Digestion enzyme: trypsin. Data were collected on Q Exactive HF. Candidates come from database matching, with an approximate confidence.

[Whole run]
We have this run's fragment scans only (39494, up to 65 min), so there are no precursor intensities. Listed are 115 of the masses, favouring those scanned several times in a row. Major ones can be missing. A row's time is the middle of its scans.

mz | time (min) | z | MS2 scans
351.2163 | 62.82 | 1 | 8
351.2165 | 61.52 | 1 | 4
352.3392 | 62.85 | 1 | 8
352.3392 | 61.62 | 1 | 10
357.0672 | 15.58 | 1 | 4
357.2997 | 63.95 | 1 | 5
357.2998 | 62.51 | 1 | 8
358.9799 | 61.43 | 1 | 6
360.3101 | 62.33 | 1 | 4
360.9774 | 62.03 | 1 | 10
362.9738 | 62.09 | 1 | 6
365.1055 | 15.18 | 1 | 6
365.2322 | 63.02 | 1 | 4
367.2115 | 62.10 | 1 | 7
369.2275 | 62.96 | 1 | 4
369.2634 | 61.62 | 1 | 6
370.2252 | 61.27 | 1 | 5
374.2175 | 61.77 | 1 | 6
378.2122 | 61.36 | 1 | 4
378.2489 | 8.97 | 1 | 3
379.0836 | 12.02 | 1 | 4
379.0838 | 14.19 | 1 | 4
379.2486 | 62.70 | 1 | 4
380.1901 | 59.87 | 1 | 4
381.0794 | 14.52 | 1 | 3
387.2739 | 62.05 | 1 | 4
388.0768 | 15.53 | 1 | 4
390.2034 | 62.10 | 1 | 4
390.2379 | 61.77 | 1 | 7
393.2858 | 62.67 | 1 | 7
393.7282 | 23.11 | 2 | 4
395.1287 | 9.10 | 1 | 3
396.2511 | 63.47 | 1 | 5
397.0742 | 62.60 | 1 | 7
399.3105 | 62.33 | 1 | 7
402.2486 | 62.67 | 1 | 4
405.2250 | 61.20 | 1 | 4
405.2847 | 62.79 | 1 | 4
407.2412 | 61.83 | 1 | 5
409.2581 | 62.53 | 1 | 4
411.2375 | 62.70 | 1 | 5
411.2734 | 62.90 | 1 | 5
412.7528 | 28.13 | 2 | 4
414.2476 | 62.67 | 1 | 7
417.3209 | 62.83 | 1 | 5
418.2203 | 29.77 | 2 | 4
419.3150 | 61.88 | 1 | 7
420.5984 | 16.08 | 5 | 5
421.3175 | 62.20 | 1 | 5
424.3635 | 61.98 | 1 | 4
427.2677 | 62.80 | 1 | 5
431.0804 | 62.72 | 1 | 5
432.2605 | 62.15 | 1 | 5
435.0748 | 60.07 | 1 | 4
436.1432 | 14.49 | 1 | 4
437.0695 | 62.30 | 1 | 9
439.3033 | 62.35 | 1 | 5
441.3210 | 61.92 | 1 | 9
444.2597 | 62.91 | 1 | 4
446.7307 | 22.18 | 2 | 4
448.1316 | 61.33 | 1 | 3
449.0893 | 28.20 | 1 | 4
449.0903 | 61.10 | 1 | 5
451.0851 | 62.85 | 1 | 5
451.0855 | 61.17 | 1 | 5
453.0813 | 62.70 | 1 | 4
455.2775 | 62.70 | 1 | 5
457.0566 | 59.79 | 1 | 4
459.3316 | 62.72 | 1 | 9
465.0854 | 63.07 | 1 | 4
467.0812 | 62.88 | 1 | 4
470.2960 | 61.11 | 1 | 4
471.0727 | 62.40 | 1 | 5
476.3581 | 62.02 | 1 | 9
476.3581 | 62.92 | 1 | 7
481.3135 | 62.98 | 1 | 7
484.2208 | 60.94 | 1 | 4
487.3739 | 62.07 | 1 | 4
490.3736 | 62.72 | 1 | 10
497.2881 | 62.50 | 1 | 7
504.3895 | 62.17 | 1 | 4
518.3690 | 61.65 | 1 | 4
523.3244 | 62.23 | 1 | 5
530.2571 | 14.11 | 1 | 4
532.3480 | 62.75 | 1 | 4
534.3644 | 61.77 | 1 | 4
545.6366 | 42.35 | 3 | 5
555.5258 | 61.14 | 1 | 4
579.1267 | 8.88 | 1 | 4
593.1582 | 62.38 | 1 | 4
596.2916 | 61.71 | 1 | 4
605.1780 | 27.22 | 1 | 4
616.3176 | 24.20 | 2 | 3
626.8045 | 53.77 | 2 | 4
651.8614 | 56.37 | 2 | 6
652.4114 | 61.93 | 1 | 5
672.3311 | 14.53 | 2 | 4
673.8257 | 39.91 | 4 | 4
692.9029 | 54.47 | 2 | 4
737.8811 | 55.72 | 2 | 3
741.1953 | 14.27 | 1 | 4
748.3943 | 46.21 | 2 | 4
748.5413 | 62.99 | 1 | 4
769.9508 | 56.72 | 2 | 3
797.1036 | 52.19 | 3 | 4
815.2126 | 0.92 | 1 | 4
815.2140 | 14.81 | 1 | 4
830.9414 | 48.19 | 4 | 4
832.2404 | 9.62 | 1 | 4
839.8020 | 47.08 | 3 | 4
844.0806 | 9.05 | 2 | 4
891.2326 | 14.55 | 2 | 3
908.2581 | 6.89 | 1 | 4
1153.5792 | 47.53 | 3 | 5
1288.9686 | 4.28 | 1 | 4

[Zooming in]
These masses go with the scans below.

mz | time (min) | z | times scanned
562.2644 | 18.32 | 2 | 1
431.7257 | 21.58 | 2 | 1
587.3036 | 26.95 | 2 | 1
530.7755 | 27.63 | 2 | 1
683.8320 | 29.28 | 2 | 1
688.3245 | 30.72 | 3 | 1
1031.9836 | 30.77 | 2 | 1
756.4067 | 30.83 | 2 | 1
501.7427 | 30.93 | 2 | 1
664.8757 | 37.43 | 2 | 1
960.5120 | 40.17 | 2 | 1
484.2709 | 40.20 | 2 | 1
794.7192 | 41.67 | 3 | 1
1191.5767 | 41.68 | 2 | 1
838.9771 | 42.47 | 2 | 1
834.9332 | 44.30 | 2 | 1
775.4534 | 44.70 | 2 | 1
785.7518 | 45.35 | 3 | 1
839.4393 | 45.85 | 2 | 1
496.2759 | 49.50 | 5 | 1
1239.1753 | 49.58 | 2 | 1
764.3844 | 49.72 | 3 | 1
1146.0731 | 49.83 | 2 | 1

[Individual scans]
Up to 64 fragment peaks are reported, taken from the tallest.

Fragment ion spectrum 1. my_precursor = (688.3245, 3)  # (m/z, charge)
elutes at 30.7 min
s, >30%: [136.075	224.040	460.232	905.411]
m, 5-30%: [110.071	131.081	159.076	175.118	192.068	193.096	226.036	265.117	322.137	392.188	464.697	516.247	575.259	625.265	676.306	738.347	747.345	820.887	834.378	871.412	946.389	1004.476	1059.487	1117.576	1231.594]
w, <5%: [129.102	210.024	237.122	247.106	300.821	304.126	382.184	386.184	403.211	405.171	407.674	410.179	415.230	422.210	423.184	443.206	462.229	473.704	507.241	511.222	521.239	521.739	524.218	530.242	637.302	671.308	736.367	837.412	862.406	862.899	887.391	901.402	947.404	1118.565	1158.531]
Plausible peptides:
1. TGYTSGAGHNLVASATDGPMR - 0.99
Ion assignments: 110.071 = H immonium, 131.081 = a2, 136.075 = Y immonium, 159.076 = b2, 175.118 = y1, 237.122 = internal-YT-CO, 247.106 = internal-YT-H2O, 265.117 = internal-YT, 304.126 = b3-H2O, 322.137 = b3, 386.184 = y3-NH3, 403.211 = y3, 405.171 = b4-H2O, 407.674 = b9-H2O²⁺, 422.210 = internal-GHNL, 423.184 = b4, 443.206 = y4-NH3, 460.232 = y4, 464.697 = b10-H2O²⁺, 473.704 = b10²⁺, 521.239 = b11-H2O²⁺, 521.739 = b11-NH3²⁺, 530.242 = b11²⁺, 575.259 = y5, 676.306 = y6, 747.345 = y7, 820.887 = y17²⁺, 834.378 = y8, 862.406 = y18-H2O²⁺, 862.899 = y18-NH3²⁺, 871.412 = y18²⁺, 887.391 = y9-H2O, 905.411 = y9, 946.389 = b10, 1004.476 = y10, 1059.487 = b11, 1117.576 = y11, 1158.531 = b12, 1231.594 = y12

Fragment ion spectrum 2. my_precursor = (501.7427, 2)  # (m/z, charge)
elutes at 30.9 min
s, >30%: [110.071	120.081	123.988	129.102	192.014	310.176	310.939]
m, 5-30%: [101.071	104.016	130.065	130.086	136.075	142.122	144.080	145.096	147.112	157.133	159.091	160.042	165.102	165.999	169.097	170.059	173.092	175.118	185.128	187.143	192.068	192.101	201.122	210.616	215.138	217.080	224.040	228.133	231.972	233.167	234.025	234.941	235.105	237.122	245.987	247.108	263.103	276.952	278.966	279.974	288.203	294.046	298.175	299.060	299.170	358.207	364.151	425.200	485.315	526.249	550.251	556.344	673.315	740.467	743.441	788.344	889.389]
Plausible peptides:
1. ITDFTDYK - 0.99
Ion assignments: 120.081 = F immonium, 129.102 = y1-H2O, 130.086 = y1-NH3, 136.075 = Y immonium, 147.112 = y1, 187.143 = a2, 215.138 = b2, 310.176 = y2, 364.151 = internal-TDF, 425.200 = y3, 526.249 = y4, 673.315 = y5, 788.344 = y6, 889.389 = y7

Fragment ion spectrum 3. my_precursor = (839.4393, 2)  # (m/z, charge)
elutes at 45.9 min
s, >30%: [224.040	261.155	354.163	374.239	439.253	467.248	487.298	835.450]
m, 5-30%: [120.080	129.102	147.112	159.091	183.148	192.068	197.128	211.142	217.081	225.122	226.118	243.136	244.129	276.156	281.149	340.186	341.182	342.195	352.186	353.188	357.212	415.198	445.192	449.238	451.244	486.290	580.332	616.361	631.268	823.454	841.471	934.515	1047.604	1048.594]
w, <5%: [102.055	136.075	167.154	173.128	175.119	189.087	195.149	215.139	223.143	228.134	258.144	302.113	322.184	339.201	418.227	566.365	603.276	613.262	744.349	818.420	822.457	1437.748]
Plausible peptides:
1. SELDWLVPHQANLR - 0.90
Ion assignments: 102.055 = E immonium, 159.091 = W immonium, 175.119 = y1, 189.087 = a2, 217.081 = b2, 418.227 = y7²⁺, 445.192 = b4, 603.276 = a5, 613.262 = b5-H2O, 631.268 = b5, 744.349 = b6, 818.420 = y7-NH3, 835.450 = y7, 934.515 = y8, 1047.604 = y9

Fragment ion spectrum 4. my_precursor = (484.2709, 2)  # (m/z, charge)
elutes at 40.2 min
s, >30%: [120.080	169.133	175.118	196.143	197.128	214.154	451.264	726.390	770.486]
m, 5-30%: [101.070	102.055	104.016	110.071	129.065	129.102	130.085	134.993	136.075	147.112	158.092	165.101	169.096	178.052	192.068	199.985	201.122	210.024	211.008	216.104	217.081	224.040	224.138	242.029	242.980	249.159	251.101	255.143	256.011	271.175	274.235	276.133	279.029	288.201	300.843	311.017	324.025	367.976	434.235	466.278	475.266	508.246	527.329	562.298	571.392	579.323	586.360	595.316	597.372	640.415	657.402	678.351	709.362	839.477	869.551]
Plausible peptides:
1. QIFQYLR - 0.50
2. QLFQYLR - 0.50
Ion assignments for the leading candidate: 101.070 = a1, 120.080 = F immonium, 136.075 = Y immonium, 158.092 = y1-NH3, 175.118 = y1, 214.154 = a2, 224.138 = b2-H2O, 271.175 = y2-NH3, 276.133 = internal-FQ, 288.201 = y2, 434.235 = y3-NH3, 451.264 = y3, 475.266 = p-H2O²⁺, 562.298 = y4-NH3, 579.323 = y4, 709.362 = y5-NH3, 726.390 = y5, 839.477 = y6

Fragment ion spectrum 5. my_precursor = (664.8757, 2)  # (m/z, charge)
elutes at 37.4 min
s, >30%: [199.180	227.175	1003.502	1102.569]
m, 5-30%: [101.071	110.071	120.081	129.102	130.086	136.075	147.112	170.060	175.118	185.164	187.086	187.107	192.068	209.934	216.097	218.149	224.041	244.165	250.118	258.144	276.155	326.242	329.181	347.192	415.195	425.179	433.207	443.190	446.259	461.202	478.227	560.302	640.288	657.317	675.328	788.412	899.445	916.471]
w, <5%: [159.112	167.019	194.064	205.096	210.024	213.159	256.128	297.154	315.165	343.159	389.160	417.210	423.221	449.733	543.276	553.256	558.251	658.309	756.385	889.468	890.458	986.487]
Plausible peptides:
1. LLVSQLDNVEAK - 0.99
Ion assignments: 101.071 = Q immonium, 129.102 = y1-H2O, 130.086 = y1-NH3, 147.112 = y1, 159.112 = internal-VS-CO, 185.164 = internal-LV-CO, 187.107 = internal-VS, 199.180 = a2, 213.159 = internal-LV, 216.097 = internal-SQ, 218.149 = y2, 227.175 = b2, 297.154 = internal-VSQ-H2O, 315.165 = internal-VSQ, 326.242 = b3, 329.181 = y3-H2O, 343.159 = internal-LDN, 347.192 = y3, 446.259 = y4, 449.733 = y8-H2O²⁺, 543.276 = y5-NH3, 560.302 = y5, 657.317 = y6-H2O, 675.328 = y6, 788.412 = y7, 899.445 = y8-NH3, 916.471 = y8, 1003.502 = y9, 1102.569 = y10

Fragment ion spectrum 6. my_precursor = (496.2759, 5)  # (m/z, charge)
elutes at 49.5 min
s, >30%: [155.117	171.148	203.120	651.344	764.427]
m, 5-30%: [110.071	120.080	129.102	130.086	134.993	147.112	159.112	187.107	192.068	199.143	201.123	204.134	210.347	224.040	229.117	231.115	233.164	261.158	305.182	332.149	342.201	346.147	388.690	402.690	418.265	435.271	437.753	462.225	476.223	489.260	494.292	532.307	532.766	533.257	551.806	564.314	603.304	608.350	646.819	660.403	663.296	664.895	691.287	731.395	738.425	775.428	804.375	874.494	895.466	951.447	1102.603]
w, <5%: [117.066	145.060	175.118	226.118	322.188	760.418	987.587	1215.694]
Plausible peptides:
1. VVSGGTHNHLFLLDLVDKNLTGK - 0.99
Ion assignments: 110.071 = H immonium, 120.080 = F immonium, 129.102 = y1-H2O, 130.086 = y1-NH3, 147.112 = y1, 171.148 = a2, 187.107 = y2-NH3, 199.143 = b2, 201.123 = y4-NH3²⁺, 204.134 = y2, 305.182 = y3, 322.188 = y6-NH3²⁺, 342.201 = internal-LLD, 418.265 = y4, 437.753 = y8²⁺, 494.292 = y9²⁺, 532.307 = y5, 551.806 = y10²⁺, 608.350 = y11²⁺, 660.403 = y6, 664.895 = y12²⁺, 731.395 = y20³⁺, 738.425 = y13²⁺, 760.418 = y21³⁺, 775.428 = y7, 874.494 = y8, 987.587 = y9, 1102.603 = y10, 1215.694 = y11

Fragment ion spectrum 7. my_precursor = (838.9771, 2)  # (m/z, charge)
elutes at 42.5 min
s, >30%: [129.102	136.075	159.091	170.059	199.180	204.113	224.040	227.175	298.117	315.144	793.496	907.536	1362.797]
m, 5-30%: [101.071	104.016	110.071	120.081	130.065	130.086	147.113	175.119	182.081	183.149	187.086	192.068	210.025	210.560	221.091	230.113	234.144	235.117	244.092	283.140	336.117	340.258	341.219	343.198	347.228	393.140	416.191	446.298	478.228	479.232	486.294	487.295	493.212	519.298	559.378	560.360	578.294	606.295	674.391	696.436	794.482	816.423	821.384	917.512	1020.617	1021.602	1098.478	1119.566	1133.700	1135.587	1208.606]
Plausible peptides:
1. WQTQLINPHIVLSK - 0.99
Ion assignments: 101.071 = Q immonium, 110.071 = H immonium, 129.102 = y1-H2O, 130.086 = y1-NH3, 147.113 = y1, 159.091 = W immonium, 234.144 = y2, 298.117 = b2-NH3, 315.144 = b2, 341.219 = internal-LIN, 343.198 = internal-TQL, 347.228 = y3, 416.191 = b3, 446.298 = y4, 559.378 = y5, 696.436 = y6, 793.496 = y7, 907.536 = y8, 1020.617 = y9, 1133.700 = y10, 1362.797 = y12

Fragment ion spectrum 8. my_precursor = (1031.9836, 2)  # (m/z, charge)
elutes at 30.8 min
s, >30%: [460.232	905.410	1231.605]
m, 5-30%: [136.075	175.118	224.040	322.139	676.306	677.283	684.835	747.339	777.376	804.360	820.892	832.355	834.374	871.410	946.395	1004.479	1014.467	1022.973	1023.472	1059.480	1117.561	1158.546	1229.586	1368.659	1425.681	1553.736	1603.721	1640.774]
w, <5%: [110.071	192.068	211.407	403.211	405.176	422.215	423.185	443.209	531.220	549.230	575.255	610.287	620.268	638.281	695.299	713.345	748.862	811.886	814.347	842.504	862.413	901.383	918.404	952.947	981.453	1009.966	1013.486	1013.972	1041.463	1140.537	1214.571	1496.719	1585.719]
The same neutral mass as scan 1, at another charge and at about the same time. Shared peaks include that scan's y7, y8, y9, y10, y11, y12, y17²⁺ and y18²⁺.
Plausible peptides:
1. TGYTSGAGHNLVASATDGPMR - 0.99
Ion assignments: 110.071 = H immonium, 136.075 = Y immonium, 175.118 = y1, 322.139 = b3, 403.211 = y3, 405.176 = b4-H2O, 422.215 = internal-GHNL, 423.185 = b4, 443.209 = y4-NH3, 460.232 = y4, 549.230 = b6-H2O, 575.255 = y5, 620.268 = b7-H2O, 638.281 = b7, 676.306 = y6, 677.283 = b8-H2O, 684.835 = y13²⁺, 695.299 = b8, 713.345 = y14²⁺, 747.339 = y7, 748.862 = y15²⁺, 777.376 = y16²⁺, 804.360 = a9, 811.886 = y17-H2O²⁺, 814.347 = b9-H2O, 820.892 = y17²⁺, 832.355 = b9, 834.374 = y8, 862.413 = y18-H2O²⁺, 871.410 = y18²⁺, 905.410 = y9, 918.404 = a10, 946.395 = b10, 952.947 = y19²⁺, 981.453 = y20²⁺, 1004.479 = y10, 1022.973 = p-H2O²⁺, 1023.472 = p-NH3²⁺, 1041.463 = b11-H2O, 1059.480 = b11, 1117.561 = y11, 1140.537 = b12-H2O, 1158.546 = b12, 1214.571 = y12-NH3, 1229.586 = b13, 1231.605 = y12, 1368.659 = y13, 1425.681 = y14, 1496.719 = y15, 1553.736 = y16, 1585.719 = b17-H2O, 1603.721 = b17, 1640.774 = y17

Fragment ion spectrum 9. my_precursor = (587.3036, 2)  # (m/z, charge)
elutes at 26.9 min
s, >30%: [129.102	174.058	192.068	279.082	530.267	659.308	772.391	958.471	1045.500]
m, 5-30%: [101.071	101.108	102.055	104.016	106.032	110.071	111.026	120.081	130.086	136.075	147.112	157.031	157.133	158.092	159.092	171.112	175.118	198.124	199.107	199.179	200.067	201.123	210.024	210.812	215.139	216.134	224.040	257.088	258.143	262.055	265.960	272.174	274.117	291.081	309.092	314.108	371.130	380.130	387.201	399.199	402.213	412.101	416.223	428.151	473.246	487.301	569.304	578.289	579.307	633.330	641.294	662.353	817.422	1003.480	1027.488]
Plausible peptides:
1. KSWLEGGPGSR - 0.99
Ion assignments: 101.108 = a1, 102.055 = E immonium, 158.092 = y1-NH3, 159.092 = W immonium, 175.118 = y1, 198.124 = b2-H2O, 199.107 = b2-NH3, 216.134 = b2, 387.201 = internal-SWL, 399.199 = y4-NH3, 402.213 = b3, 416.223 = y4, 473.246 = y5, 530.267 = y6, 641.294 = y7-H2O, 659.308 = y7, 772.391 = y8, 958.471 = y9, 1027.488 = y10-H2O, 1045.500 = y10

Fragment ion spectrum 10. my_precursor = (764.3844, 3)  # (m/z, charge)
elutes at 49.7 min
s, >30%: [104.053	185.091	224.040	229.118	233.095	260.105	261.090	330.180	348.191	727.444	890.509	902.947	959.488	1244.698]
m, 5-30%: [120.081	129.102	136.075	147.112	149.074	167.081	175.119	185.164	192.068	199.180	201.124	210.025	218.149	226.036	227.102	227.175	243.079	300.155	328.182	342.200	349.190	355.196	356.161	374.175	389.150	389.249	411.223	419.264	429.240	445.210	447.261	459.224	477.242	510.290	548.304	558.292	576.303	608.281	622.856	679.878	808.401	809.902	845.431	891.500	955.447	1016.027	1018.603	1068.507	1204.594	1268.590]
Plausible peptides:
1. EMLLDAMENPEKYPQLTIR - 0.99
Ion assignments: 104.053 = M immonium, 136.075 = Y immonium, 175.119 = y1, 199.180 = internal-LL-CO, 201.124 = internal-LD-CO, 227.102 = internal-PE, 227.175 = internal-LL, 229.118 = internal-LD, 233.095 = a2, 243.079 = b2-H2O, 261.090 = b2, 300.155 = internal-LDA, 342.200 = internal-LLD, 355.196 = internal-PEK, 356.161 = b3-H2O, 374.175 = b3, 389.249 = y3, 622.856 = y10²⁺, 679.878 = y11²⁺, 727.444 = y6, 845.431 = y14²⁺, 890.509 = y7, 902.947 = y15²⁺, 959.488 = y16²⁺, 1016.027 = y17²⁺, 1018.603 = y8, 1244.698 = y10

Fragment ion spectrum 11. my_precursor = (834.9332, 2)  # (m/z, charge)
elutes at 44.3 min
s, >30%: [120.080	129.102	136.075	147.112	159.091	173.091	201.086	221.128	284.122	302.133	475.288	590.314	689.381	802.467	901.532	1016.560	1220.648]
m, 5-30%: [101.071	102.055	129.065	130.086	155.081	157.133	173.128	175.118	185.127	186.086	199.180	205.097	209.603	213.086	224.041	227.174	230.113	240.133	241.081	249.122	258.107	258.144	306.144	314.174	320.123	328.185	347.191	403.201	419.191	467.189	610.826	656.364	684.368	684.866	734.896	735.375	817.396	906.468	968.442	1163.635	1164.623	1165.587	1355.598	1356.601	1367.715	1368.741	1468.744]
Plausible peptides:
1. AETFGFDVIVDKAEK - 0.90
Ion assignments: 102.055 = E immonium, 120.080 = F immonium, 129.102 = y1-H2O, 130.086 = y1-NH3, 147.112 = y1, 173.091 = a2, 201.086 = b2, 205.097 = internal-FG, 221.128 = internal-TF-CO, 249.122 = internal-TF, 258.144 = y2-H2O, 284.122 = b3-H2O, 302.133 = b3, 306.144 = internal-TFG, 320.123 = internal-GFD, 328.185 = internal-DVI, 347.191 = y3, 419.191 = internal-GFDV, 467.189 = internal-FGFD, 475.288 = y4, 590.314 = y5, 610.826 = y11²⁺, 684.368 = y12²⁺, 684.866 = y12²⁺ M+1, 689.381 = y6, 802.467 = y7, 901.532 = y8, 1016.560 = y9, 1163.635 = y10, 1220.648 = y11, 1367.715 = y12

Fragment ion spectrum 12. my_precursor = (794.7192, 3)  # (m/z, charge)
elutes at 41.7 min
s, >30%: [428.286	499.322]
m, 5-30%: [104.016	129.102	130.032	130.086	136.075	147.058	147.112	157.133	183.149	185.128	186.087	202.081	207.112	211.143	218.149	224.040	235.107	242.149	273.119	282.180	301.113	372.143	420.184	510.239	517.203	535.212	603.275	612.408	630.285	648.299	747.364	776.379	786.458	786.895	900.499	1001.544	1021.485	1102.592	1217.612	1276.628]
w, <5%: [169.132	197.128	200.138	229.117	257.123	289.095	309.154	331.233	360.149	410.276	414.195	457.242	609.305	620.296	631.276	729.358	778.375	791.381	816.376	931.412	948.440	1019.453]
Plausible peptides:
1. YAGQDIVSNASC[+71.0371]TTNC[+71.0371]LAPLAK - 0.90
Ion assignments: 129.102 = y1-H2O, 130.086 = y1-NH3, 136.075 = Y immonium, 147.112 = y1, 157.133 = internal-LA-CO, 183.149 = internal-PL-CO, 185.128 = internal-LA, 186.087 = internal-GQ, 200.138 = y2-H2O, 202.081 = internal-SN, 207.112 = a2, 211.143 = internal-PL, 218.149 = y2, 229.117 = internal-DI, 235.107 = b2, 257.123 = internal-AGQ, 273.119 = internal-SNA, 282.180 = internal-LAP, 289.095 = internal-NC[+71.0371], 301.113 = internal-GQD, 331.233 = y3, 360.149 = internal-SNAS, 410.276 = y4-H2O, 414.195 = internal-GQDI, 420.184 = b4, 428.286 = y4, 499.322 = y5, 517.203 = b5-H2O, 535.212 = b5, 612.408 = y6, 630.285 = b6-H2O, 631.276 = b6-NH3, 648.299 = b6, 729.358 = b7-H2O, 747.364 = b7, 786.458 = y7, 900.499 = y8, 931.412 = b9-NH3, 948.440 = b9, 1001.544 = y9, 1102.592 = y10, 1276.628 = y11

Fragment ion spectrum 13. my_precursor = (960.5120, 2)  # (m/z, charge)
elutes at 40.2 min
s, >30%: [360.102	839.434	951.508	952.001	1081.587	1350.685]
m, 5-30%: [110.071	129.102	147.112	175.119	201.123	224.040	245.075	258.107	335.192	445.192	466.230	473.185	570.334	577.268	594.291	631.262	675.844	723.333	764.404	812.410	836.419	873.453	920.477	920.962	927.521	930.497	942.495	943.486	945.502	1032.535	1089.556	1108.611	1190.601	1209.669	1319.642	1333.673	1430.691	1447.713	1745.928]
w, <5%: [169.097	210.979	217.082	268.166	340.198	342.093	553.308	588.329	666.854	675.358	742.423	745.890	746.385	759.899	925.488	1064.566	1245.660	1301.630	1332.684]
Plausible peptides:
1. GGVSLRPGDGVIHSWLNR - 0.90
Ion assignments: 110.071 = H immonium, 175.119 = y1, 201.123 = internal-SL, 553.308 = b6-NH3, 570.334 = b6, 588.329 = y4, 666.854 = b14²⁺, 675.358 = y5, 675.844 = y12²⁺, 759.899 = b15²⁺, 812.410 = y6, 839.434 = b9, 873.453 = b17²⁺, 925.488 = y7, 951.508 = p-H2O²⁺, 952.001 = p-NH3²⁺, 1064.566 = y9-NH3, 1081.587 = y9, 1108.611 = b12, 1245.660 = b13, 1332.684 = b14, 1333.673 = y12-NH3, 1350.685 = y12, 1745.928 = b17

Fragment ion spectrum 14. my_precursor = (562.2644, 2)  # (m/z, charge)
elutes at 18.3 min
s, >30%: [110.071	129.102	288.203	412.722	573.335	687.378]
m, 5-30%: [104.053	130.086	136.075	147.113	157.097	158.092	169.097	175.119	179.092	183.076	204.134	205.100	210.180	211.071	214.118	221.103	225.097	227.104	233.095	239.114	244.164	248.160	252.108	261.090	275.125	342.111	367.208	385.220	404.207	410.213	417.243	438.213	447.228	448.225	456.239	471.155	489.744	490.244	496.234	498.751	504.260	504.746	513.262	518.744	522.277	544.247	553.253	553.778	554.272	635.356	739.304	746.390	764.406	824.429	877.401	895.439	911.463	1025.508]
Plausible peptides:
1. (-17.03)-QTM(+15.99)EIHHTK - 0.99
Ion assignments: 104.053 = M immonium, 110.071 = H immonium, 129.102 = y1-H2O, 130.086 = y1-NH3, 147.113 = y1, 248.160 = y2, 342.111 = b3-H2O, 367.208 = y3-H2O, 385.220 = y3, 471.155 = b4-H2O, 504.260 = y4-H2O, 522.277 = y4, 553.253 = p-H2O²⁺, 635.356 = y5, 739.304 = b6, 746.390 = y6-H2O, 764.406 = y6
Apparently also in the isolation window: VNSHNGVELR, 2+, precursor 562.79. Ions: 175.119 = y1, 214.118 = b2, 288.203 = y2, 417.243 = y3, 573.335 = y5, 687.378 = y6, 824.429 = y7, 911.463 = y8, 1025.508 = y9

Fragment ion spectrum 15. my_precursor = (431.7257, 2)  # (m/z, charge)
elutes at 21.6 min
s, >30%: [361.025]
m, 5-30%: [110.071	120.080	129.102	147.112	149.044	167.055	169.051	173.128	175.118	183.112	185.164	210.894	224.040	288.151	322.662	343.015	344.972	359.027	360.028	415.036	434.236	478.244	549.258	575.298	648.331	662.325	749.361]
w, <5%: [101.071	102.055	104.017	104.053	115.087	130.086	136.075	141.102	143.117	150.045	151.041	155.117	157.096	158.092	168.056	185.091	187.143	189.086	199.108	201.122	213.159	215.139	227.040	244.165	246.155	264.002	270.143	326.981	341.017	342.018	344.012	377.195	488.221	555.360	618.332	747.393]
Plausible peptides:
1. LSSPTMAR - 0.99
Ion assignments: 104.053 = M immonium, 158.092 = y1-NH3, 173.128 = a2, 175.118 = y1, 183.112 = b2-H2O, 201.122 = b2, 246.155 = y2, 270.143 = b3-H2O, 288.151 = b3, 322.662 = y6-H2O²⁺, 377.195 = y3, 478.244 = y4, 575.298 = y5, 662.325 = y6, 749.361 = y7

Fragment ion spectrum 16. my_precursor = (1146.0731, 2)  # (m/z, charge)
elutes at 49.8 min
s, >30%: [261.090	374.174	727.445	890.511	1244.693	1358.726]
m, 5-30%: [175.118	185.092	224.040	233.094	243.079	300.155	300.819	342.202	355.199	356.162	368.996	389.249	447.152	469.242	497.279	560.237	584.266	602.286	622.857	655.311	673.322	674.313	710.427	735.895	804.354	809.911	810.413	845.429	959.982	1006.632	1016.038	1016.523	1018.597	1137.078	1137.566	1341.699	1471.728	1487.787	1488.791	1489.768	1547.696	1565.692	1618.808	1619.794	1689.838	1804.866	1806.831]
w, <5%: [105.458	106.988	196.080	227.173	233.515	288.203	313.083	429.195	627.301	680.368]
The same neutral mass as scan 10, in a different charge state and at about the same time. Shared peaks include that scan's y3, y6, y7, y8, y10, y10²⁺, y14²⁺ and y17²⁺.
Plausible peptides:
1. EMLLDAMENPEKYPQLTIR - 0.99
Ion assignments: 175.118 = y1, 227.173 = internal-LL, 233.094 = a2, 243.079 = b2-H2O, 261.090 = b2, 288.203 = y2, 300.155 = internal-LDA, 342.202 = internal-LLD, 355.199 = internal-PEK, 356.162 = b3-H2O, 374.174 = b3, 389.249 = y3, 447.152 = internal-DAME, 469.242 = b4-H2O, 584.266 = b5-H2O, 602.286 = b5, 622.857 = y10²⁺, 655.311 = b6-H2O, 673.322 = b6, 710.427 = y6-NH3, 727.445 = y6, 735.895 = y12-NH3²⁺, 804.354 = b7, 809.911 = y13²⁺, 810.413 = y13²⁺ M+1, 845.429 = y14²⁺, 890.511 = y7, 1016.038 = y17²⁺, 1018.597 = y8, 1137.078 = p-H2O²⁺, 1137.566 = p-NH3²⁺, 1244.693 = y10, 1341.699 = y11-NH3, 1358.726 = y11, 1487.787 = y12, 1488.791 = y12 M+1, 1547.696 = b13-NH3, 1618.808 = y13, 1689.838 = y14, 1804.866 = y15

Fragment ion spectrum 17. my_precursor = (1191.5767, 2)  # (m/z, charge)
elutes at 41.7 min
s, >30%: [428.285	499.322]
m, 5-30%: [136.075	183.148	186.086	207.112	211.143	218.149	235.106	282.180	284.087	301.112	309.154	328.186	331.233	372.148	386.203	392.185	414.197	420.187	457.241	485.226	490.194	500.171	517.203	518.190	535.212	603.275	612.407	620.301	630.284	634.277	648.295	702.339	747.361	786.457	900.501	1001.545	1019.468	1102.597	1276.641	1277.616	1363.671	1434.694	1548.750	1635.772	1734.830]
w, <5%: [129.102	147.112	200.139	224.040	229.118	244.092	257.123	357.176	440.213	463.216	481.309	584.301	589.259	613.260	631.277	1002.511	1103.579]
Same neutral mass as scan 12, at another charge and at about the same time. The peaks in common include that scan's y4, y5, y6, y7, y8, y9, y10 and y11.
Plausible peptides:
1. YAGQDIVSNASC[+71.0371]TTNC[+71.0371]LAPLAK - 0.90
Ion assignments: 129.102 = y1-H2O, 136.075 = Y immonium, 147.112 = y1, 183.148 = internal-PL-CO, 186.086 = internal-GQ, 200.139 = y2-H2O, 207.112 = a2, 211.143 = internal-PL, 218.149 = y2, 229.118 = internal-DI, 235.106 = b2, 244.092 = internal-QD, 257.123 = internal-AGQ, 282.180 = internal-LAP, 301.112 = internal-GQD, 328.186 = internal-DIV, 331.233 = y3, 357.176 = internal-QDI, 372.148 = internal-AGQD, 414.197 = internal-GQDI, 420.187 = b4, 428.285 = y4, 499.322 = y5, 517.203 = b5-H2O, 518.190 = b5-NH3, 535.212 = b5, 612.407 = y6, 620.301 = a6, 630.284 = b6-H2O, 631.277 = b6-NH3, 648.295 = b6, 747.361 = b7, 786.457 = y7, 900.501 = y8, 1001.545 = y9, 1019.468 = b10, 1102.597 = y10, 1276.641 = y11, 1363.671 = y12, 1434.694 = y13, 1548.750 = y14, 1635.772 = y15, 1734.830 = y16

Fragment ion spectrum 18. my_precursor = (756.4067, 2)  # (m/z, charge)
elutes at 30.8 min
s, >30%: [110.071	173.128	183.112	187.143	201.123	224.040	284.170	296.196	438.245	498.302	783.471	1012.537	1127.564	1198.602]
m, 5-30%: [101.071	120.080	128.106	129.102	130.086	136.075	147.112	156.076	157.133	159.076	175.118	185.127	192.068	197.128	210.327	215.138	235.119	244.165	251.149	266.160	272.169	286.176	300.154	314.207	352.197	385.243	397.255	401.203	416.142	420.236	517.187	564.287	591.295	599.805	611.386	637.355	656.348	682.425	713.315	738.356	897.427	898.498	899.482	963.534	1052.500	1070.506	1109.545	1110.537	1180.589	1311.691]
Plausible peptides:
1. VTIADNDTALTLHK - 0.99
Ion assignments: 110.071 = H immonium, 129.102 = y1-H2O, 130.086 = y1-NH3, 147.112 = y1, 157.133 = internal-IA-CO, 173.128 = a2, 183.112 = b2-H2O, 185.127 = internal-IA, 187.143 = internal-TI-CO, 197.128 = internal-TI-H2O, 201.123 = b2, 215.138 = internal-TI, 251.149 = internal-LH, 266.160 = y2-H2O, 284.170 = y2, 286.176 = internal-TIA, 296.196 = b3-H2O, 300.154 = internal-IAD, 314.207 = b3, 352.197 = internal-TLH, 385.243 = b4, 397.255 = y3, 401.203 = internal-TIAD, 416.142 = internal-ADND, 498.302 = y4, 564.287 = y10²⁺, 591.295 = y11-NH3²⁺, 599.805 = y11²⁺, 611.386 = y5, 656.348 = y12²⁺, 682.425 = y6, 783.471 = y7, 898.498 = y8, 1012.537 = y9, 1109.545 = y10-H2O, 1110.537 = y10-NH3, 1127.564 = y10, 1180.589 = y11-H2O, 1198.602 = y11, 1311.691 = y12

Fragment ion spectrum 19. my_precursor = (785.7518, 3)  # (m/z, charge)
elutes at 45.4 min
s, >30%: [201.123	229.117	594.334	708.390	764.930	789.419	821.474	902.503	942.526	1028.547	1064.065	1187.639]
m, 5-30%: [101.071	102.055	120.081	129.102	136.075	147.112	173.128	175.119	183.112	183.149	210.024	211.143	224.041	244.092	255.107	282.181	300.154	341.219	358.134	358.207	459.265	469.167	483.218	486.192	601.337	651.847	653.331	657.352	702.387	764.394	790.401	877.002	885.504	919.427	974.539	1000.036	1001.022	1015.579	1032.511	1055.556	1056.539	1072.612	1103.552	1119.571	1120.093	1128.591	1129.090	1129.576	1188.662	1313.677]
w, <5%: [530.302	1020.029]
Plausible peptides:
1. VEAGDNQLLLDGRPIQVFSQR - 0.99
Ion assignments: 101.071 = Q immonium, 102.055 = E immonium, 120.081 = F immonium, 175.119 = y1, 183.149 = internal-PI-CO, 201.123 = a2, 211.143 = internal-PI, 229.117 = b2, 244.092 = internal-AGD, 300.154 = b3, 341.219 = internal-IQV, 358.134 = internal-DNQ, 594.334 = y10²⁺, 651.847 = y11²⁺, 708.390 = y12²⁺, 764.930 = y13²⁺, 821.474 = y14²⁺, 885.504 = y15²⁺, 942.526 = y16²⁺, 974.539 = y8, 1000.036 = y17²⁺, 1020.029 = y18-NH3²⁺, 1028.547 = y18²⁺, 1055.556 = y19-NH3²⁺, 1064.065 = y19²⁺, 1128.591 = y20²⁺, 1129.090 = y20²⁺ M+1

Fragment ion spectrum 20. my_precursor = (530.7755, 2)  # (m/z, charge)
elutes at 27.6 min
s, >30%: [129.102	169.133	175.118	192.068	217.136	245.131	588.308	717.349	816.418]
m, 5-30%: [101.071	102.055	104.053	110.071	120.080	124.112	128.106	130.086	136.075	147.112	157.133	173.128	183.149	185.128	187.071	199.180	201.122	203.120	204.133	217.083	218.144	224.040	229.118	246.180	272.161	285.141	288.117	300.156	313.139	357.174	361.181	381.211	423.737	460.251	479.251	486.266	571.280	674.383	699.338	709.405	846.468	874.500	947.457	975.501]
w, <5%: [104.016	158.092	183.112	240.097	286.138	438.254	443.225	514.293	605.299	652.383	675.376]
Plausible peptides:
1. LMVEQVGER - 0.99
Ion assignments: 101.071 = Q immonium, 102.055 = E immonium, 104.053 = M immonium, 158.092 = y1-NH3, 175.118 = y1, 187.071 = internal-GE, 201.122 = internal-VE-CO, 217.136 = a2, 229.118 = internal-VE, 245.131 = b2, 286.138 = internal-VGE, 357.174 = internal-VEQ, 361.181 = y3, 443.225 = y4-NH3, 460.251 = y4, 571.280 = y5-NH3, 588.308 = y5, 699.338 = y6-H2O, 717.349 = y6, 816.418 = y7, 947.457 = y8

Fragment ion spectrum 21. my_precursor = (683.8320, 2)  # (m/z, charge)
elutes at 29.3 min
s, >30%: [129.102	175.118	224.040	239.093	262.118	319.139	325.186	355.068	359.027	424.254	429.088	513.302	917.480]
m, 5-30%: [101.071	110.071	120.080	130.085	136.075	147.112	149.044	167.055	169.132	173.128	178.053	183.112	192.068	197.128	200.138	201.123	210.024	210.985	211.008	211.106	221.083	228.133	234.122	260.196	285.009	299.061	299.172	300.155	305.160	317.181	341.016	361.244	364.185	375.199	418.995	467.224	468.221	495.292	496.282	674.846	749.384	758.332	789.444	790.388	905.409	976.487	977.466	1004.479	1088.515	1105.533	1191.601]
Plausible peptides:
1. NFGMPAPEGYRK - 0.90
Ion assignments: 120.080 = F immonium, 129.102 = y1-H2O, 130.085 = y1-NH3, 136.075 = Y immonium, 147.112 = y1, 234.122 = a2, 262.118 = b2, 319.139 = b3, 375.199 = y6²⁺, 749.384 = y6, 917.480 = y8, 1088.515 = y10-NH3, 1105.533 = y10

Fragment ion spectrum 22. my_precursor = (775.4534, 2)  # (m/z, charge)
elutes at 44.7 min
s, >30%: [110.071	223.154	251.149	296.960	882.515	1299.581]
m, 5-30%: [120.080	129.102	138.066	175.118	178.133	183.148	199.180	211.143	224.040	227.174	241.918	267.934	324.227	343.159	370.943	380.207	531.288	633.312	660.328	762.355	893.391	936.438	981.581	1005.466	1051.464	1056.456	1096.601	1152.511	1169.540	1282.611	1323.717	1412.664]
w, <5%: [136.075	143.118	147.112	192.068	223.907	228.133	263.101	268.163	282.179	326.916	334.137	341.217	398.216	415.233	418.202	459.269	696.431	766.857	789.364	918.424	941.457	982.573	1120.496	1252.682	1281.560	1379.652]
Plausible peptides:
1. LLAGVDVPVQVGGGIR - 0.90
Ion assignments: 175.118 = y1, 199.180 = a2, 227.174 = b2, 459.269 = y5, 882.515 = y9, 981.581 = y10, 1096.601 = y11, 1252.682 = y13, 1323.717 = y14

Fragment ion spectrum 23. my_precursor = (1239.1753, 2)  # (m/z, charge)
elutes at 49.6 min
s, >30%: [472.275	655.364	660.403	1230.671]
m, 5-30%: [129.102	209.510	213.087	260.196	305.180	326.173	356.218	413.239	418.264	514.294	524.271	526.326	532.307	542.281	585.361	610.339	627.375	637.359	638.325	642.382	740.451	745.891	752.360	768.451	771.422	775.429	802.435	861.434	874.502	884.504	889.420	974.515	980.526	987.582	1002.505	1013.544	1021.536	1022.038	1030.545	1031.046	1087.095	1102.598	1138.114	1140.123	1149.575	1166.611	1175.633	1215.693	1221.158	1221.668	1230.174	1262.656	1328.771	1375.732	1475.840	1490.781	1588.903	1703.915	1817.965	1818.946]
The same neutral mass as scan 6, in a different charge state and at about the same time. The peaks in common include that scan's y4, y5, y6, y7, y8, y9, y10 and y11.
Plausible peptides:
1. VVSGGTHNHLFLLDLVDKNLTGK - 0.99
Ion assignments: 129.102 = y1-H2O, 305.180 = y3, 418.264 = y4, 514.294 = y5-H2O, 532.307 = y5, 638.325 = b7, 642.382 = y6-H2O, 660.403 = y6, 745.891 = b14²⁺, 752.360 = b8, 775.429 = y7, 802.435 = b15²⁺, 861.434 = a9, 874.502 = y8, 889.420 = b9, 974.515 = a10, 980.526 = y17-NH3²⁺, 987.582 = y9, 1002.505 = b10, 1021.536 = b19-H2O²⁺, 1022.038 = b19-NH3²⁺, 1030.545 = b19²⁺, 1031.046 = y18-NH3²⁺, 1087.095 = b20²⁺, 1102.598 = y10, 1140.123 = y21²⁺, 1149.575 = b11, 1215.693 = y11, 1230.174 = p-H2O²⁺, 1230.671 = p-NH3²⁺, 1262.656 = b12, 1328.771 = y12, 1375.732 = b13, 1475.840 = y13, 1490.781 = b14, 1588.903 = y14, 1817.965 = b17

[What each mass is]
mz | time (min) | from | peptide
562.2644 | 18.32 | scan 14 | (-17.03)-QTM(+15.99)EIHHTK
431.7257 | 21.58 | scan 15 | LSSPTMAR
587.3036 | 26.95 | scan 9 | KSWLEGGPGSR
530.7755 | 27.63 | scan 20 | LMVEQVGER
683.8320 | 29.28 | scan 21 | NFGMPAPEGYRK
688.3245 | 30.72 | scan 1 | TGYTSGAGHNLVASATDGPMR
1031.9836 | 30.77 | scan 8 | TGYTSGAGHNLVASATDGPMR
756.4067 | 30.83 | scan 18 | VTIADNDTALTLHK
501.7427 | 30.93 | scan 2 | ITDFTDYK
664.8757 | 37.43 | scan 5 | LLVSQLDNVEAK
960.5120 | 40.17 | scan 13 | GGVSLRPGDGVIHSWLNR
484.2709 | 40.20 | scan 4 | QIFQYLR (I or L uncertain)
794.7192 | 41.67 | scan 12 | YAGQDIVSNASC[+71.0371]TTNC[+71.0371]LAPLAK
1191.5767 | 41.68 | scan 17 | YAGQDIVSNASC[+71.0371]TTNC[+71.0371]LAPLAK
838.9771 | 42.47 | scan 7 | WQTQLINPHIVLSK
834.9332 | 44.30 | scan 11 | AETFGFDVIVDKAEK
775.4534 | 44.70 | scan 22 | LLAGVDVPVQVGGGIR
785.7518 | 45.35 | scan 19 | VEAGDNQLLLDGRPIQVFSQR
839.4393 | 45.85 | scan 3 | SELDWLVPHQANLR
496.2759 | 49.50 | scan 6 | VVSGGTHNHLFLLDLVDKNLTGK
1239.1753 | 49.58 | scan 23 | VVSGGTHNHLFLLDLVDKNLTGK
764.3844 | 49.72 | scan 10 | EMLLDAMENPEKYPQLTIR
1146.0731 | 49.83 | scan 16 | EMLLDAMENPEKYPQLTIR